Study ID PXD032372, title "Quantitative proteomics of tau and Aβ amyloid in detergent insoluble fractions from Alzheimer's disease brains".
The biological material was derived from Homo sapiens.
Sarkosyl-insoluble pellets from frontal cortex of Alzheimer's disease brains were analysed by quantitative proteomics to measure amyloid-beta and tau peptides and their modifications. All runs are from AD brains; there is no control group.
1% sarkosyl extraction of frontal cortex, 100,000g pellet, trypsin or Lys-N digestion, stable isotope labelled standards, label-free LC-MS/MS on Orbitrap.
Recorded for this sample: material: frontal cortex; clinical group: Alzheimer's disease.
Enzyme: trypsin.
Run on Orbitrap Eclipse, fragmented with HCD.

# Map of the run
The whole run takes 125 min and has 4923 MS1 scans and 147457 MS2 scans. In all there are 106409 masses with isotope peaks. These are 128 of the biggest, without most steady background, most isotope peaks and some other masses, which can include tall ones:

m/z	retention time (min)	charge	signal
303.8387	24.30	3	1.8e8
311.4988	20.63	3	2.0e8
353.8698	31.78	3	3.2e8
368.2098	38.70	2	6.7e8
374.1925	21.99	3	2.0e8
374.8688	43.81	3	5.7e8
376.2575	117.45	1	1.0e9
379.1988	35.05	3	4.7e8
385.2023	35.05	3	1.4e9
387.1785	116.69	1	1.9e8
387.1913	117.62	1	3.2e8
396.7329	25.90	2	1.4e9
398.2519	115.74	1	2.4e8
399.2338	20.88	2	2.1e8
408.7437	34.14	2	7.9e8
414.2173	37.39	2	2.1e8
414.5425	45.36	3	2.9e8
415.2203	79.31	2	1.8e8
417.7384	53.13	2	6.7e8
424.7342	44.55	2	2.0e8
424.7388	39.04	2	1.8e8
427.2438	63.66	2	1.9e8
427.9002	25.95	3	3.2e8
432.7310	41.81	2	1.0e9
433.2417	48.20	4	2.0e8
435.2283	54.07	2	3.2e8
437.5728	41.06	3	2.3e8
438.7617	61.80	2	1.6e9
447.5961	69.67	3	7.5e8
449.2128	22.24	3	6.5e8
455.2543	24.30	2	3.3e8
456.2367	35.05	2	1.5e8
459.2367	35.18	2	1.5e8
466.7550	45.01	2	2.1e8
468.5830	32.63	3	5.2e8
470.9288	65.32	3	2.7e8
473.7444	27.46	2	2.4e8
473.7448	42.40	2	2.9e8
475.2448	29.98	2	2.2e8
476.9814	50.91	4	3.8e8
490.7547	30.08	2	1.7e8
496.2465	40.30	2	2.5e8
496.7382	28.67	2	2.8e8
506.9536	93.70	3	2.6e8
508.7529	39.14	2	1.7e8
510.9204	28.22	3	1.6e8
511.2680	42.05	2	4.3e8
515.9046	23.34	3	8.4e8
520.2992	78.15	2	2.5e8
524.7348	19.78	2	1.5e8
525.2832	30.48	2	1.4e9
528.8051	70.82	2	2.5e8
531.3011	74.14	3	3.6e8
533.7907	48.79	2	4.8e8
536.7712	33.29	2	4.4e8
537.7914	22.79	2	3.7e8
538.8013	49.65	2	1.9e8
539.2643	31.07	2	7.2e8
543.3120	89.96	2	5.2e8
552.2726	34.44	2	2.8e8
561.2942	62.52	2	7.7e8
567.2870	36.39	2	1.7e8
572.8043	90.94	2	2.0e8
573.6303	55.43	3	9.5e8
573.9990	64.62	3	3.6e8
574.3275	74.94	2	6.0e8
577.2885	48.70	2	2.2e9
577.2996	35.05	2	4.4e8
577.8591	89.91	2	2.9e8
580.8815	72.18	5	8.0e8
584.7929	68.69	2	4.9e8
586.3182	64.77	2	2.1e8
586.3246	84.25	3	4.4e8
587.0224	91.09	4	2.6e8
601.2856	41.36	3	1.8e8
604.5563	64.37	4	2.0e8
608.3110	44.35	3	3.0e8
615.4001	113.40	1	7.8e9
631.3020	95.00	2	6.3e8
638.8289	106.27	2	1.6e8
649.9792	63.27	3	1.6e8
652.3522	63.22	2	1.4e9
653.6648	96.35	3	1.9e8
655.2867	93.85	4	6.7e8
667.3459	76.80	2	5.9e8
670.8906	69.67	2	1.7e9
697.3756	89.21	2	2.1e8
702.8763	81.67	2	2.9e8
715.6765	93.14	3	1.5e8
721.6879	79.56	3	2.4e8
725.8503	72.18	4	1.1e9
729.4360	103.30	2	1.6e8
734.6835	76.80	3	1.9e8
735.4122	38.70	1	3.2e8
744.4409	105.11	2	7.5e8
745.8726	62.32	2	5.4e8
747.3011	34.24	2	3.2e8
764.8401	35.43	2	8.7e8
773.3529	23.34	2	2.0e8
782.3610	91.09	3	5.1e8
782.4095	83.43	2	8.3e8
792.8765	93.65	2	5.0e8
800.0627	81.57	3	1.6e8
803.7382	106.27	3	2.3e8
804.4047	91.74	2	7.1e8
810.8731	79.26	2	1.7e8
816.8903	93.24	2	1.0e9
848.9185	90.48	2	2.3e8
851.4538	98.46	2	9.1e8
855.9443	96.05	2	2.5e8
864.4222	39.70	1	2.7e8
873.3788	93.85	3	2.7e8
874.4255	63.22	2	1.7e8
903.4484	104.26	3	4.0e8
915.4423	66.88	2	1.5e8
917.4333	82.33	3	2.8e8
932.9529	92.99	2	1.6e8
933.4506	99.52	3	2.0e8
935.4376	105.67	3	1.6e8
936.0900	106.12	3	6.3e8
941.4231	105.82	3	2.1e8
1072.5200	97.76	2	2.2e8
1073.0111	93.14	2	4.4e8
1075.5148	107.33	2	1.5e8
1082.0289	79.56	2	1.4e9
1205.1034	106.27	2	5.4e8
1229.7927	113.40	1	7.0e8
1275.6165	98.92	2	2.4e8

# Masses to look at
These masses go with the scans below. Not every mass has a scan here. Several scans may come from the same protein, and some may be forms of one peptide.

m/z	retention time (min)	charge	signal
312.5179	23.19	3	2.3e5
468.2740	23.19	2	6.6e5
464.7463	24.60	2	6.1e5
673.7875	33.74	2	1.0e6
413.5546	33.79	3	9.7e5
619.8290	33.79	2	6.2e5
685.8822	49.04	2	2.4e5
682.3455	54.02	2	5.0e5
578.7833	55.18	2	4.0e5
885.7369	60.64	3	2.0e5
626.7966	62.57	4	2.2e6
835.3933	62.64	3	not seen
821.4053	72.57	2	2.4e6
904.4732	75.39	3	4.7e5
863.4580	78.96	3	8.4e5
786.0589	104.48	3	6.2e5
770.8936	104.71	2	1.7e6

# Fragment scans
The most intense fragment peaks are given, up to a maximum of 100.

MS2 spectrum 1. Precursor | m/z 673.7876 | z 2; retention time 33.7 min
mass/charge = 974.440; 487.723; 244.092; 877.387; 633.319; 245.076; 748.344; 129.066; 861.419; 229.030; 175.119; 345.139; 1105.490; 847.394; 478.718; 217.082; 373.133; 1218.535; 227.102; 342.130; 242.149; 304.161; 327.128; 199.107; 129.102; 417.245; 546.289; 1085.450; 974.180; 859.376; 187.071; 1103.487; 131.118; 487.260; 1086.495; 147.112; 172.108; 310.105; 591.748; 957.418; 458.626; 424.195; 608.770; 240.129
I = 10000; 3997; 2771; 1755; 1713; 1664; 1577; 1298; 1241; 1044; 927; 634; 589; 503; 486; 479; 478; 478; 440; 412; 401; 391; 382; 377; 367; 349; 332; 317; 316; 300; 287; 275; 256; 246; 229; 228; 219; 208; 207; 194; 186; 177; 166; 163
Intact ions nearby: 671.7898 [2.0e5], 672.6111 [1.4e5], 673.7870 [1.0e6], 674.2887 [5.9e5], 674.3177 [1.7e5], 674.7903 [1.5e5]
Peptide matches:
1. GADEPEDSELER [99%]
From: Serine/threonine-protein kinase LMTK3 (LMTK3, Q96Q04)
Peaks accounted for: 175.119 y1, 304.161 y2, 417.245 y3, 546.289 y4, 633.319 y5, 748.344 y6, 877.387 y7, 974.440 y8, 487.723 y8^2, 1103.487 y9, 129.066 b2, 244.092 b3, 373.133 b4, 859.376 y7-H2O, 957.418 y8-NH3, 478.718 y8-H2O^2, 345.139 a4, 187.071 internal AD, 199.107 internal EP-CO, 217.082 internal SE, 227.102 internal EP, 245.076 internal DE, 342.130 internal DEP

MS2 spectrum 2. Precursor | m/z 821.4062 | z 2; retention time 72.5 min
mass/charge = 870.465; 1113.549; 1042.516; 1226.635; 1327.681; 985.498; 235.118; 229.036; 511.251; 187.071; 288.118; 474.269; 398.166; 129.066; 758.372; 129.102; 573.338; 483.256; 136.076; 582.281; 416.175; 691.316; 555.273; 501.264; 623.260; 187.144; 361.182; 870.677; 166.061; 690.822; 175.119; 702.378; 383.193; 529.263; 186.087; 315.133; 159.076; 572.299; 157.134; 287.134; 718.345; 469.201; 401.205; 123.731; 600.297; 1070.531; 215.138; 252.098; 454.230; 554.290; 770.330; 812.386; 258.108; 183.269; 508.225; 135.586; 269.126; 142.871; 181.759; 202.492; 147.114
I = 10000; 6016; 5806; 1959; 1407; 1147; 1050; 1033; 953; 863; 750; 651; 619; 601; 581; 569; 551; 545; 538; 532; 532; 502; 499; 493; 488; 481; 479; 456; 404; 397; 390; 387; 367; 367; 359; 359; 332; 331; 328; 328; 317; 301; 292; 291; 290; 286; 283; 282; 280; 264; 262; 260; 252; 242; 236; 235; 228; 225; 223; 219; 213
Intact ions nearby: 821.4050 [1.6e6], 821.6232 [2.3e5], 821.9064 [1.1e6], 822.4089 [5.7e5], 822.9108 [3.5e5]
Peptide matches:
1. GAGETLAGDPAEVLGER [99%]
From: Serine/threonine-protein kinase LMTK3 (LMTK3, Q96Q04)
Peaks accounted for: 175.119 y1, 361.182 y3, 474.269 y4, 573.338 y5, 702.378 y6, 870.465 y8, 985.498 y9, 1042.516 y10, 1113.549 y11, 1226.635 y12, 1327.681 y13, 129.066 b2, 186.087 b3, 315.133 b4, 416.175 b5, 529.263 b6, 600.297 b7, 287.134 y2-NH3, 398.166 b5-H2O, 511.251 b6-H2O, 582.281 b7-H2O, 501.264 a6, 572.299 a7, 159.076 internal GE-CO, 187.071 internal GE, 187.144 internal TL-CO, 215.138 internal TL, 258.108 internal AGE, 288.118 internal GET, 401.205 internal GETL

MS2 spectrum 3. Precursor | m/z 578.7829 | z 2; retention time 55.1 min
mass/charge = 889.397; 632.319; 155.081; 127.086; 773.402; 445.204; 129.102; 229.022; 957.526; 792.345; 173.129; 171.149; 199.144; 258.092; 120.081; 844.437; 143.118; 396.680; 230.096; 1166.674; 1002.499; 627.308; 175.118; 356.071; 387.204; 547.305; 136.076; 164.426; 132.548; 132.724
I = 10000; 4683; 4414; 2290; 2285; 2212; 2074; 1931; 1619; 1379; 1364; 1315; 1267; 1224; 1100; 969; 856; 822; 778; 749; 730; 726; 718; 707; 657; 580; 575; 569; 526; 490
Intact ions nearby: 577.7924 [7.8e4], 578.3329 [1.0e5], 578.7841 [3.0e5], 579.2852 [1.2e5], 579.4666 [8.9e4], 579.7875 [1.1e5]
Peptide matches:
1. GPLPC(cam)PLC(cam)SR [99%]
From: Serine/threonine-protein kinase LMTK3 (LMTK3, Q96Q04)
Peaks accounted for: 175.118 y1, 632.319 y5, 792.345 y6, 396.680 y6^2, 889.397 y7, 445.204 y7^2, 1002.499 y8, 155.081 b2, 127.086 a2, 230.096 internal PC(cam)-CO, 258.092 internal PC(cam)

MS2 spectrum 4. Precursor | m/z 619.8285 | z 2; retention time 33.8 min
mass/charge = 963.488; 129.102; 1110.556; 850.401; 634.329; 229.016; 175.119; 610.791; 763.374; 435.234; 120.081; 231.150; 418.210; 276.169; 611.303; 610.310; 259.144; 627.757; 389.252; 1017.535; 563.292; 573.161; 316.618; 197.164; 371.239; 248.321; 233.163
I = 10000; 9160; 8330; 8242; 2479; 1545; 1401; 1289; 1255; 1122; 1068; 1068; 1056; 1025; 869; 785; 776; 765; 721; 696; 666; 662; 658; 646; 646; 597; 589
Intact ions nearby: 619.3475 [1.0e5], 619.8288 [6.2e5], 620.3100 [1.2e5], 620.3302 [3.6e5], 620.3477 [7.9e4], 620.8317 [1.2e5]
Peptide matches:
1. KFISEAQPYR [99%]
From: Serine/threonine-protein kinase LMTK3 (LMTK3, Q96Q04)
Peaks accounted for: 175.119 y1, 435.234 y3, 563.292 y4, 634.329 y5, 763.374 y6, 850.401 y7, 963.488 y8, 1110.556 y9, 276.169 b2, 389.252 b3, 418.210 y3-NH3, 259.144 b2-NH3, 371.239 b3-H2O, 120.081 immonium F

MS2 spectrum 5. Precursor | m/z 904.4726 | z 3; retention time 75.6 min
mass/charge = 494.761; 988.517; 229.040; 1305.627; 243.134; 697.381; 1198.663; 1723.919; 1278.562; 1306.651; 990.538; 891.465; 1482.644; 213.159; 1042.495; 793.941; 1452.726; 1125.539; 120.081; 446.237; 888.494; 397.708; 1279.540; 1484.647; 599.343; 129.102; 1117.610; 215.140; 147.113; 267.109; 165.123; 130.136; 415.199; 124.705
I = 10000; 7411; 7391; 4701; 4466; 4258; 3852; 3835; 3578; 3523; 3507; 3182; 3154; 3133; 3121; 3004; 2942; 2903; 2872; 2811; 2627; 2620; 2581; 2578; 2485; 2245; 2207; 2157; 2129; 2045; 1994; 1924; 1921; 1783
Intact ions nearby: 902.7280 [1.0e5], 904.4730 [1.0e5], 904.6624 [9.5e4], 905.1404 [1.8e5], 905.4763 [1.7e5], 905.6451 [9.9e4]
Peptide matches:
1. AGWVDNTRPQPPPPPLPPPPEAQPR [60%]
2. other [40%]
From: Serine/threonine-protein kinase LMTK3 (LMTK3, Q96Q04), if the peptide is right
Peaks accounted for: 397.708 y7^2, 891.465 y8, 446.237 y8^2, 988.517 y9, 494.761 y9^2, 1198.663 y11, 793.941 y15^2, 1125.539 b10, 1723.919 b16

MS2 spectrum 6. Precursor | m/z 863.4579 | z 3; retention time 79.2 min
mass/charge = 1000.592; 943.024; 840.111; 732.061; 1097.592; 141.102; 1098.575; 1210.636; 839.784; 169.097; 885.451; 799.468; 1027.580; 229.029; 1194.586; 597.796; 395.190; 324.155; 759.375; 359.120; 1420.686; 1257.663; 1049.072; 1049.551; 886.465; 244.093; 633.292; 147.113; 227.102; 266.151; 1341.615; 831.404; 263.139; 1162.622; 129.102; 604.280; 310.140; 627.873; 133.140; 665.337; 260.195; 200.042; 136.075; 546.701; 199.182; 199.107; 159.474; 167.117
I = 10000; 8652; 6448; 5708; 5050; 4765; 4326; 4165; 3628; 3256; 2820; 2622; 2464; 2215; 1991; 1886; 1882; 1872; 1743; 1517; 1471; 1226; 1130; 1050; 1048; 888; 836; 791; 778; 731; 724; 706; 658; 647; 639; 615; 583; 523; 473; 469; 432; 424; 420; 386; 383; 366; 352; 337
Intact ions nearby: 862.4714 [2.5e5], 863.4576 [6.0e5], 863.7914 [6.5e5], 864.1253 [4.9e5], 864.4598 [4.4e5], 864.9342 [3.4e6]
Peptide matches:
1. APPEPPDPGAPRPPPDPGPLPLPGPR [60%]
2. other [40%]
From: Serine/threonine-protein kinase LMTK3 (LMTK3, Q96Q04), if the peptide is right
Peaks accounted for: 1000.592 y10, 943.024 y19^2, 1049.072 y21^2, 1097.592 y22^2, 1210.636 y24^2, 839.784 y25^3, 169.097 b2, 266.151 b3, 395.190 b4, 141.102 a2, 199.107 internal PE-CO, 227.102 internal PE, 310.140 internal PPD, 324.155 internal PPE, 633.292 internal PPEPPD, 840.111 y25^3 M+1

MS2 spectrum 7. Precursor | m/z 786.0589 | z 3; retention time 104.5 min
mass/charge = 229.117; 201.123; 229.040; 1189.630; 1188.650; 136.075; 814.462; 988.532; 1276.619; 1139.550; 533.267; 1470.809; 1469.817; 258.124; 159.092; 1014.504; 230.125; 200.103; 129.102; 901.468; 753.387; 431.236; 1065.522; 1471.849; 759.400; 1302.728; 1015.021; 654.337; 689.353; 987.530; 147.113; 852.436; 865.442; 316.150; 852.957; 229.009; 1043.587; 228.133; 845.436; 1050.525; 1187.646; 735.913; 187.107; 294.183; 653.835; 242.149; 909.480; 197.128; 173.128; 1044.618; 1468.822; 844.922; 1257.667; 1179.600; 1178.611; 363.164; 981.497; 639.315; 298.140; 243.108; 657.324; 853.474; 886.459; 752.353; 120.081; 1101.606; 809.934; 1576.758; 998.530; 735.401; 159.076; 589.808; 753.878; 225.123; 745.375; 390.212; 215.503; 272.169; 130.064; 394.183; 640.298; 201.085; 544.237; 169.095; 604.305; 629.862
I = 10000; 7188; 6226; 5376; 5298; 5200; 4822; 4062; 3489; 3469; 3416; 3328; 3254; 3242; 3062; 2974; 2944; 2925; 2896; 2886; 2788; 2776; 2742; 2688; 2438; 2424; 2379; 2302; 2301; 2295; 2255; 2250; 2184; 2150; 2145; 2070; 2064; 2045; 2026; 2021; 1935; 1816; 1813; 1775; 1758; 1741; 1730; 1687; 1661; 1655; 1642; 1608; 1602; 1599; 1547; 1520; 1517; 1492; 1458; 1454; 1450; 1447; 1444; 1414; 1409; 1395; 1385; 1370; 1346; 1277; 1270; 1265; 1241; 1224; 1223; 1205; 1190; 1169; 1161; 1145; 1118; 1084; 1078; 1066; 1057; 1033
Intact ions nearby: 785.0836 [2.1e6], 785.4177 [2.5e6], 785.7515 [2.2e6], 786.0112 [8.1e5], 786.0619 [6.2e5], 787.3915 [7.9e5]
Peptide matches:
1. WAAPELLGELHGTFMVVDQSR [90%]
From: Serine/threonine-protein kinase LMTK3 (LMTK3, Q96Q04)
Peaks accounted for: 390.212 y3, 604.305 y5, 981.497 y8, 1139.550 y10, 1276.619 y11, 844.922 y15^2, 901.468 y16^2, 1014.504 y18^2, 258.124 b2, 1065.522 y9-NH3, 230.125 a2, 120.081 immonium F, 159.092 immonium W
Probably co-isolated: KVHEEEIAELQAQIQYAQISVEMDVTKPDLSAALK, 5+, precursor 785.81. Ions: 147.113 y1, 752.353 b6, 814.462 y8, 865.442 b7, 1178.611 b10

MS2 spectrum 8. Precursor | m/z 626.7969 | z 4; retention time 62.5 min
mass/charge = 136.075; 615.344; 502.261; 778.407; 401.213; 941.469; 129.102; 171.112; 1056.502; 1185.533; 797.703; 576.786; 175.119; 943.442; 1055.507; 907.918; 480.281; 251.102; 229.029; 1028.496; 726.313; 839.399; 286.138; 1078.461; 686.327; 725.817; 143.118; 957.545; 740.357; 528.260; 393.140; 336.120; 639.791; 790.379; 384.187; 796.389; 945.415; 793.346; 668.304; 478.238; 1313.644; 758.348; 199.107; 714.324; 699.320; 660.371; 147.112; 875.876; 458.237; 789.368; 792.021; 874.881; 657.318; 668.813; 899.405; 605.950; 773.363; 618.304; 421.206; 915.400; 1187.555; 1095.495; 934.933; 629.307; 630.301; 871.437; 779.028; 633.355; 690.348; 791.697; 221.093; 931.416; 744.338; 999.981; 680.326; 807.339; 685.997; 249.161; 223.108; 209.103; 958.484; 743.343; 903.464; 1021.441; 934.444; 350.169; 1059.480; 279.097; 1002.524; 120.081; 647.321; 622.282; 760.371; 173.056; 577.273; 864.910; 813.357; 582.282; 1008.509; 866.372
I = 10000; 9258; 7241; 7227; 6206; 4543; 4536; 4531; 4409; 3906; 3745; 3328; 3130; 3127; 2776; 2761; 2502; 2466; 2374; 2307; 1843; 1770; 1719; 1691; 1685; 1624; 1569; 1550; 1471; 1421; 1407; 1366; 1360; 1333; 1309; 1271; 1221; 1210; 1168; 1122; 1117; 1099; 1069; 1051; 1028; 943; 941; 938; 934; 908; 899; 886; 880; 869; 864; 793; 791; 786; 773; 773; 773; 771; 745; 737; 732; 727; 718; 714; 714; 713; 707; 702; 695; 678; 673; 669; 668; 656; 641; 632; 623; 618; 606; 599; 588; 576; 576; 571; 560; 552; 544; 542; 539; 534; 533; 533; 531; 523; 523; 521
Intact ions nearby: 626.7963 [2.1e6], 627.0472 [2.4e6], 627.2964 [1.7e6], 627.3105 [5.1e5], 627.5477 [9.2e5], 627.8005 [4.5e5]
Peptide matches:
1. IGDYGLAHSNYKEDYYLTPER [99%]
From: Serine/threonine-protein kinase LMTK3 (LMTK3, Q96Q04)
Peaks accounted for: 175.119 y1, 401.213 y3, 502.261 y4, 615.344 y5, 778.407 y6, 941.469 y7, 1056.502 y8, 1185.533 y9, 1313.644 y10, 657.318 y10^2, 839.399 y13^2, 907.918 y14^2, 943.442 y15^2, 629.307 y15^3, 999.981 y16^2, 685.997 y17^3, 740.357 y18^3, 797.703 y20^3, 171.112 b2, 286.138 b3, 690.348 b7, 1028.496 b10, 945.415 b16^2, 668.304 b17^3, 384.187 y3-NH3, 899.405 y14-NH3^2, 934.444 y15-H2O^2, 934.933 y15-NH3^2, 1187.555 y20-NH3^2, 773.363 b14-H2O^2, 143.118 a2, 173.056 internal GD, 199.107 internal TP, 209.103 internal AH, 221.093 internal YG, 251.102 internal DY-CO, 279.097 internal DY, 336.120 internal GDY, 393.140 internal GDYG, 421.206 internal YKE, 136.075 immonium Y

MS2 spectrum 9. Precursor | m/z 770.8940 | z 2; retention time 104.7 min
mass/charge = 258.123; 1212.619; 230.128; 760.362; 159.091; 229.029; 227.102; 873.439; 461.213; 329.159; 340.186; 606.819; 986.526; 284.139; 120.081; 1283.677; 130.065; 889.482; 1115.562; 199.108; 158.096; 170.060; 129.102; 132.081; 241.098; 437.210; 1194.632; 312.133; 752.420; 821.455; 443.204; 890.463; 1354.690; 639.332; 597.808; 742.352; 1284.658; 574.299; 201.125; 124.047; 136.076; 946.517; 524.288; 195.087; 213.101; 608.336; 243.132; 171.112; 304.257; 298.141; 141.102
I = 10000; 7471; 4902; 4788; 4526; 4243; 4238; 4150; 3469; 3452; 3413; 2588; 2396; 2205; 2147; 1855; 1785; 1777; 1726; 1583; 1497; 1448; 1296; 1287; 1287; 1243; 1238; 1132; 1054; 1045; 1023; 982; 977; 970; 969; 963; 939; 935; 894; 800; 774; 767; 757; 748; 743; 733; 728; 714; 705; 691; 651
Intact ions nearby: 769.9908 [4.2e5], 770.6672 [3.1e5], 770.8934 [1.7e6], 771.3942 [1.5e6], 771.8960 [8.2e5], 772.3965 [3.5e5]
Peptide matches:
1. WAAPELLGELHGTF [99%]
From: Serine/threonine-protein kinase LMTK3 (LMTK3, Q96Q04)
Peaks accounted for: 461.213 y4, 574.299 y5, 760.362 y7, 873.439 y8, 986.526 y9, 1115.562 y10, 1212.619 y11, 606.819 y11^2, 1283.677 y12, 1354.690 y13, 258.123 b2, 329.159 b3, 443.204 y4-H2O, 742.352 y7-H2O, 1194.632 y11-H2O, 597.808 y11-H2O^2, 230.128 a2, 171.112 internal LG, 195.087 internal HG, 199.108 internal PE-CO, 227.102 internal PE, 243.132 internal EL, 298.141 internal APE, 340.186 internal PEL, 437.210 internal GELH, 639.332 internal PELLGE, 120.081 immonium F, 159.091 immonium W

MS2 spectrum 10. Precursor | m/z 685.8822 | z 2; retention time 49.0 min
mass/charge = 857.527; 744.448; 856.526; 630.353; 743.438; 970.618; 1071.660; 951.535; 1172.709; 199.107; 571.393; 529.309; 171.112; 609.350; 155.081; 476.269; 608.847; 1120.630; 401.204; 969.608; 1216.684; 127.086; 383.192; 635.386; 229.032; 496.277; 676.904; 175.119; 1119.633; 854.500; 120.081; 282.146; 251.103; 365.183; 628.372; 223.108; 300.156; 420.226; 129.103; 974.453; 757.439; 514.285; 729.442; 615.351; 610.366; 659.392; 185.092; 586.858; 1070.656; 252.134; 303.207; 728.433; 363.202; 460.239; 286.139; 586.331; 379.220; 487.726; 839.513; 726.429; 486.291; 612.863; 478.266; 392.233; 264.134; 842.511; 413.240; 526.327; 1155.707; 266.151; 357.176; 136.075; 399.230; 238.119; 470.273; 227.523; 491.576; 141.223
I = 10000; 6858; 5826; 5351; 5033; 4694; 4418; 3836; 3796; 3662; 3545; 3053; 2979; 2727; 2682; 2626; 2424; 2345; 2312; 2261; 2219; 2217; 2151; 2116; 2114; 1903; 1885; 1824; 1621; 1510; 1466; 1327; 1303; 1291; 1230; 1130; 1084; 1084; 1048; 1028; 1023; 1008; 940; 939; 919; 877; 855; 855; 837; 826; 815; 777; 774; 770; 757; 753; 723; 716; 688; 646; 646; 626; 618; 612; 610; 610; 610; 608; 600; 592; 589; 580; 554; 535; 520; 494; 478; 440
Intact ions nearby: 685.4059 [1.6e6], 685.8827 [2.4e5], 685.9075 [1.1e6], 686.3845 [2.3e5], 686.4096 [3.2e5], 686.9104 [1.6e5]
Peptide matches:
1. GPPPAPPPPPPPPR [90%]
From: Serine/threonine-protein kinase LMTK3 (LMTK3, Q96Q04)
Peaks accounted for: 175.119 y1, 757.439 y7, 379.220 y7^2, 854.500 y8, 951.535 y9, 476.269 y9^2, 1119.633 y11, 1216.684 y12, 608.847 y12^2, 155.081 b2, 252.134 b3, 420.226 b5, 127.086 a2, 609.350 y12^2 M+1

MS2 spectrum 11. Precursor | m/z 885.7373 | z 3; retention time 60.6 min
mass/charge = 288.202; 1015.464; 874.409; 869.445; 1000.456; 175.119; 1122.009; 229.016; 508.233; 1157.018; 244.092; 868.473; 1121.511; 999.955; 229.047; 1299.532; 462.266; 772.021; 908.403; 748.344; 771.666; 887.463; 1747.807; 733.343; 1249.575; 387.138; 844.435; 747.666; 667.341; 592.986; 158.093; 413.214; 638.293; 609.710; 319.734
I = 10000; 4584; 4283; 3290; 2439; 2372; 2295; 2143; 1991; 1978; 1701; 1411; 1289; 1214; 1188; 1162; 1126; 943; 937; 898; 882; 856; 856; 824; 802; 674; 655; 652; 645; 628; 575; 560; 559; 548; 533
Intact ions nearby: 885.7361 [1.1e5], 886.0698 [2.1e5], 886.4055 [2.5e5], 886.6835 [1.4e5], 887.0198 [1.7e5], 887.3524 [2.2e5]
Peptide matches:
1. GDAVAGWGGHPALGC(cam)PHPPEDDSSLR [90%]
From: Serine/threonine-protein kinase LMTK3 (LMTK3, Q96Q04)
Peaks accounted for: 175.119 y1, 288.202 y2, 462.266 y4, 1015.464 y9, 508.233 y9^2, 1249.575 y11, 1747.807 y16, 874.409 y16^2, 999.955 y19^2, 1121.511 y21^2, 1157.018 y22^2, 244.092 b3, 908.403 b10, 158.093 y1-NH3, 1000.456 y19^2 M+1, 1122.009 y21^2 M+1

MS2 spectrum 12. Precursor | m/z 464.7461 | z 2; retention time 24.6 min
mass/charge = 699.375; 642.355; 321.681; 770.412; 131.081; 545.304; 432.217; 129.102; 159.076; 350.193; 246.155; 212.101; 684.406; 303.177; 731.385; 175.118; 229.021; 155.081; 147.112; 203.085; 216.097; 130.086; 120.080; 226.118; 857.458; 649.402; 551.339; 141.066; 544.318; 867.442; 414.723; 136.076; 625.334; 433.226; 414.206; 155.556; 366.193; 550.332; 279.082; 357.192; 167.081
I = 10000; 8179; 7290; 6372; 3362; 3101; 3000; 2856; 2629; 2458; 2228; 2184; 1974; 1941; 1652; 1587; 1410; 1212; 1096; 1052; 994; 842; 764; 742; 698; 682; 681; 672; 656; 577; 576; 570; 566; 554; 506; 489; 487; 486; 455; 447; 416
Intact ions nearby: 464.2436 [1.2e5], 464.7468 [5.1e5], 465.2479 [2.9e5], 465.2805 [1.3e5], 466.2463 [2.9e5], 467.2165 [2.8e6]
Peptide matches:
1. ASAGPLEQR [99%]
From: Serine/threonine-protein kinase LMTK3 (LMTK3, Q96Q04)
Peaks accounted for: 175.118 y1, 303.177 y2, 432.217 y3, 545.304 y4, 642.355 y5, 321.681 y5^2, 699.375 y6, 350.193 y6^2, 770.412 y7, 159.076 b2, 414.206 y3-H2O, 625.334 y5-NH3, 141.066 b2-H2O, 212.101 b3-H2O, 131.081 a2, 155.081 internal GP, 216.097 internal SAG, 226.118 internal AGP

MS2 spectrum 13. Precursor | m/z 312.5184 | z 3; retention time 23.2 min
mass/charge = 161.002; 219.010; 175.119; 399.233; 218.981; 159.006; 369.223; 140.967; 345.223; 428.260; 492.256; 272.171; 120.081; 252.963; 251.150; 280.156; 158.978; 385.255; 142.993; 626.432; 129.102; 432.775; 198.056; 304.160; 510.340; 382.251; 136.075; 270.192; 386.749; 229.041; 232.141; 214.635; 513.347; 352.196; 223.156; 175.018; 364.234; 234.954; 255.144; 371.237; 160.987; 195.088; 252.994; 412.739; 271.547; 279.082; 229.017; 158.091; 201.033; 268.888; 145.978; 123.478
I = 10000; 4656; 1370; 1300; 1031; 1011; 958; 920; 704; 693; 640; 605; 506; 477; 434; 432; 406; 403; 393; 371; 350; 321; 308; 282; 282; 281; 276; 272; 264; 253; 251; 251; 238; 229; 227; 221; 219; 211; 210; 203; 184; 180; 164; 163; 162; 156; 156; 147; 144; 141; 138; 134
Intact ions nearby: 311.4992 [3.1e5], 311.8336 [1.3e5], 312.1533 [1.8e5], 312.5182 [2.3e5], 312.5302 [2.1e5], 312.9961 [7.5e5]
Peptide matches:
1. RLEPAPPR [95%]
From: Serine/threonine-protein kinase LMTK3 (LMTK3, Q96Q04)
Peaks accounted for: 175.119 y1, 272.171 y2, 369.223 y3, 270.192 b2, 399.233 b3, 158.091 y1-NH3, 255.144 y2-NH3, 352.196 y3-NH3, 371.237 a3

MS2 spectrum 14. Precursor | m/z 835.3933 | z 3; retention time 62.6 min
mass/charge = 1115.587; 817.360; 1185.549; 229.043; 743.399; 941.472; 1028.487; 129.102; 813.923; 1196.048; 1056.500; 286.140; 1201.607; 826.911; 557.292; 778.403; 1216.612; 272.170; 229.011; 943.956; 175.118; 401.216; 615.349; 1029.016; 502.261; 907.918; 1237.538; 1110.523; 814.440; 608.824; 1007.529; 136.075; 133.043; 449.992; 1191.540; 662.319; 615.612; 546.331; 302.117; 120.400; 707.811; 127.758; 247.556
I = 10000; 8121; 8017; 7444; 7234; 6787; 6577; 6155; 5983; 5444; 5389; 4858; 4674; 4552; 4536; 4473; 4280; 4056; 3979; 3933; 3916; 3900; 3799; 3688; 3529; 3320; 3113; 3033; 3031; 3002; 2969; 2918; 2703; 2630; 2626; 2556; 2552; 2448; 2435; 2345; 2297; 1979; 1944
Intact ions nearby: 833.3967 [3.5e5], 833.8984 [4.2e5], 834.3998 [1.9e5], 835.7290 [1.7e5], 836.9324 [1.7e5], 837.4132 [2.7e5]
Same neutral mass as scan 8, at another charge and at about the same time. The peaks in common include scan 8's y3, y4, y5, y6, y7, y8, y9 and y14^2.
Peptide matches:
1. IGDYGLAHSNYKEDYYLTPER [99%]
From: Serine/threonine-protein kinase LMTK3 (LMTK3, Q96Q04)
Peaks accounted for: 175.118 y1, 401.216 y3, 502.261 y4, 615.349 y5, 778.403 y6, 941.472 y7, 1056.500 y8, 1185.549 y9, 907.918 y14^2, 1196.048 y20^2, 286.140 b3, 1028.487 b10, 1191.540 b11, 136.075 immonium Y

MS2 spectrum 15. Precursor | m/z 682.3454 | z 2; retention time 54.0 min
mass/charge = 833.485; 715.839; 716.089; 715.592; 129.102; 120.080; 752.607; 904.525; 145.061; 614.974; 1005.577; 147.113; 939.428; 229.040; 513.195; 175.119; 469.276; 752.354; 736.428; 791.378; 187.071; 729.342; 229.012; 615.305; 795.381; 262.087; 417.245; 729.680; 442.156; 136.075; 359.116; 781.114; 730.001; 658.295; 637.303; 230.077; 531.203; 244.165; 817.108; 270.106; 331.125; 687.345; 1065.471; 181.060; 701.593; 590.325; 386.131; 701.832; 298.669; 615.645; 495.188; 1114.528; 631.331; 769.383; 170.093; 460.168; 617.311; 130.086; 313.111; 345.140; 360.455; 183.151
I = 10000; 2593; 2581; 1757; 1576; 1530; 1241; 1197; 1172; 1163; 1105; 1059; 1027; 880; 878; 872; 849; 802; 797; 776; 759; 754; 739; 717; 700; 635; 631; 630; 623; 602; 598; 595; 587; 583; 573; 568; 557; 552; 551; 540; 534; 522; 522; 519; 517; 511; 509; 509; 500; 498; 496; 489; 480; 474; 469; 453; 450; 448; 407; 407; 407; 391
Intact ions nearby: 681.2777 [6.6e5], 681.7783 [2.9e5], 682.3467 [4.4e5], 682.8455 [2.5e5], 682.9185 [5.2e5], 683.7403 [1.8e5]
Peptide matches:
1. N(deam)GGETAPGPLGPAPK [98%]
From: Serine/threonine-protein kinase LMTK3 (LMTK3, Q96Q04)
Peaks accounted for: 147.113 y1, 244.165 y2, 469.276 y5, 736.428 y8, 833.485 y9, 417.245 y9^2, 904.525 y10, 1005.577 y11, 230.077 b3, 359.116 b4, 460.168 b5, 531.203 b6, 129.102 y1-H2O, 130.086 y1-NH3, 442.156 b5-H2O, 513.195 b6-H2O, 145.061 a2, 331.125 a4, 345.140 internal GGET

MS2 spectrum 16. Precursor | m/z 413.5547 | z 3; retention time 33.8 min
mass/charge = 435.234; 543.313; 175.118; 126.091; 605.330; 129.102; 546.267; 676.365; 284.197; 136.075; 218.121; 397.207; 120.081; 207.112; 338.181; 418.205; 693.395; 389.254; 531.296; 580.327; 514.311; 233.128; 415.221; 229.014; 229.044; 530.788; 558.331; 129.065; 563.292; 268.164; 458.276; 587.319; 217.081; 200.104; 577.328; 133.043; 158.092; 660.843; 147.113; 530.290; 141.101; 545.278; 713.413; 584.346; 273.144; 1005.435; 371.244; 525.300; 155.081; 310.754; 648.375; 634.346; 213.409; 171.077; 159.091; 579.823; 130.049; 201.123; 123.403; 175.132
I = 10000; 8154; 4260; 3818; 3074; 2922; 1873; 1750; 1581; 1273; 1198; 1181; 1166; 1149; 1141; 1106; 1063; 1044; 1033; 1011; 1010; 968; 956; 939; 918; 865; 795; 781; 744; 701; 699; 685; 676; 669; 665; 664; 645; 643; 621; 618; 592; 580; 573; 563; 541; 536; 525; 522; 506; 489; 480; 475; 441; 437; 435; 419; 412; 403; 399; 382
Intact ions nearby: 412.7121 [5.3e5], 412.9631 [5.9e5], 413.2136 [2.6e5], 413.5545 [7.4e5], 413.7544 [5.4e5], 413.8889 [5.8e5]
Same neutral mass as scan 4, in a different charge state and at about the same time. Recurring here: that scan's b3, y1, y3 and y4.
Peptide matches:
1. KFISEAQPYR [99%]
From: Serine/threonine-protein kinase LMTK3 (LMTK3, Q96Q04)
Peaks accounted for: 175.118 y1, 338.181 y2, 435.234 y3, 218.121 y3^2, 563.292 y4, 389.254 b3, 605.330 b5, 676.365 b6, 158.092 y1-NH3, 418.205 y3-NH3, 545.278 y4-H2O, 546.267 y4-NH3, 371.244 b3-H2O, 458.276 b4-H2O, 587.319 b5-H2O, 200.104 internal AQ, 201.123 internal IS, 217.081 internal SE, 120.081 immonium F, 136.075 immonium Y

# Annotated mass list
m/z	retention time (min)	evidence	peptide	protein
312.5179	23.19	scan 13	RLEPAPPR	LMTK3
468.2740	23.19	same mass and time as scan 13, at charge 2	RLEPAPPR	LMTK3
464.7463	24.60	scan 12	ASAGPLEQR	LMTK3
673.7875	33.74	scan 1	GADEPEDSELER	LMTK3
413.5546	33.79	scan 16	KFISEAQPYR	LMTK3
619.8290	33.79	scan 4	KFISEAQPYR	LMTK3
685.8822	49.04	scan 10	GPPPAPPPPPPPPR	LMTK3
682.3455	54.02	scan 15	N(deam)GGETAPGPLGPAPK	LMTK3
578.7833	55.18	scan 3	GPLPC(cam)PLC(cam)SR	LMTK3
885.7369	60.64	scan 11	GDAVAGWGGHPALGC(cam)PHPPEDDSSLR	LMTK3
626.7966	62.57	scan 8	IGDYGLAHSNYKEDYYLTPER	LMTK3
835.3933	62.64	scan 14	IGDYGLAHSNYKEDYYLTPER	LMTK3
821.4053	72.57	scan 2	GAGETLAGDPAEVLGER	LMTK3
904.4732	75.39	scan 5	AGWVDNTRPQPPPPPLPPPPEAQPR (uncertain)	LMTK3, if the peptide is right
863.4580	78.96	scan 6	APPEPPDPGAPRPPPDPGPLPLPGPR (uncertain)	LMTK3, if the peptide is right
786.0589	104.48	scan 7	WAAPELLGELHGTFMVVDQSR	LMTK3
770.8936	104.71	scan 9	WAAPELLGELHGTF	LMTK3

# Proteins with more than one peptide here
- Scans 1, 2, 3, 4, 7, 8, 9, 10, 11, 12, 13, 14, 15 and 16: 12 peptides of Serine/threonine-protein kinase LMTK3 (LMTK3, Q96Q04). These scans cover residues 168-186, 282-302, 309-329, 616-632, 665-674, 686-711, 748-761, 1066-1080, 1160-1167 and 1335-1346 of its 1460 residues. Scans 5 and 6 may belong here too.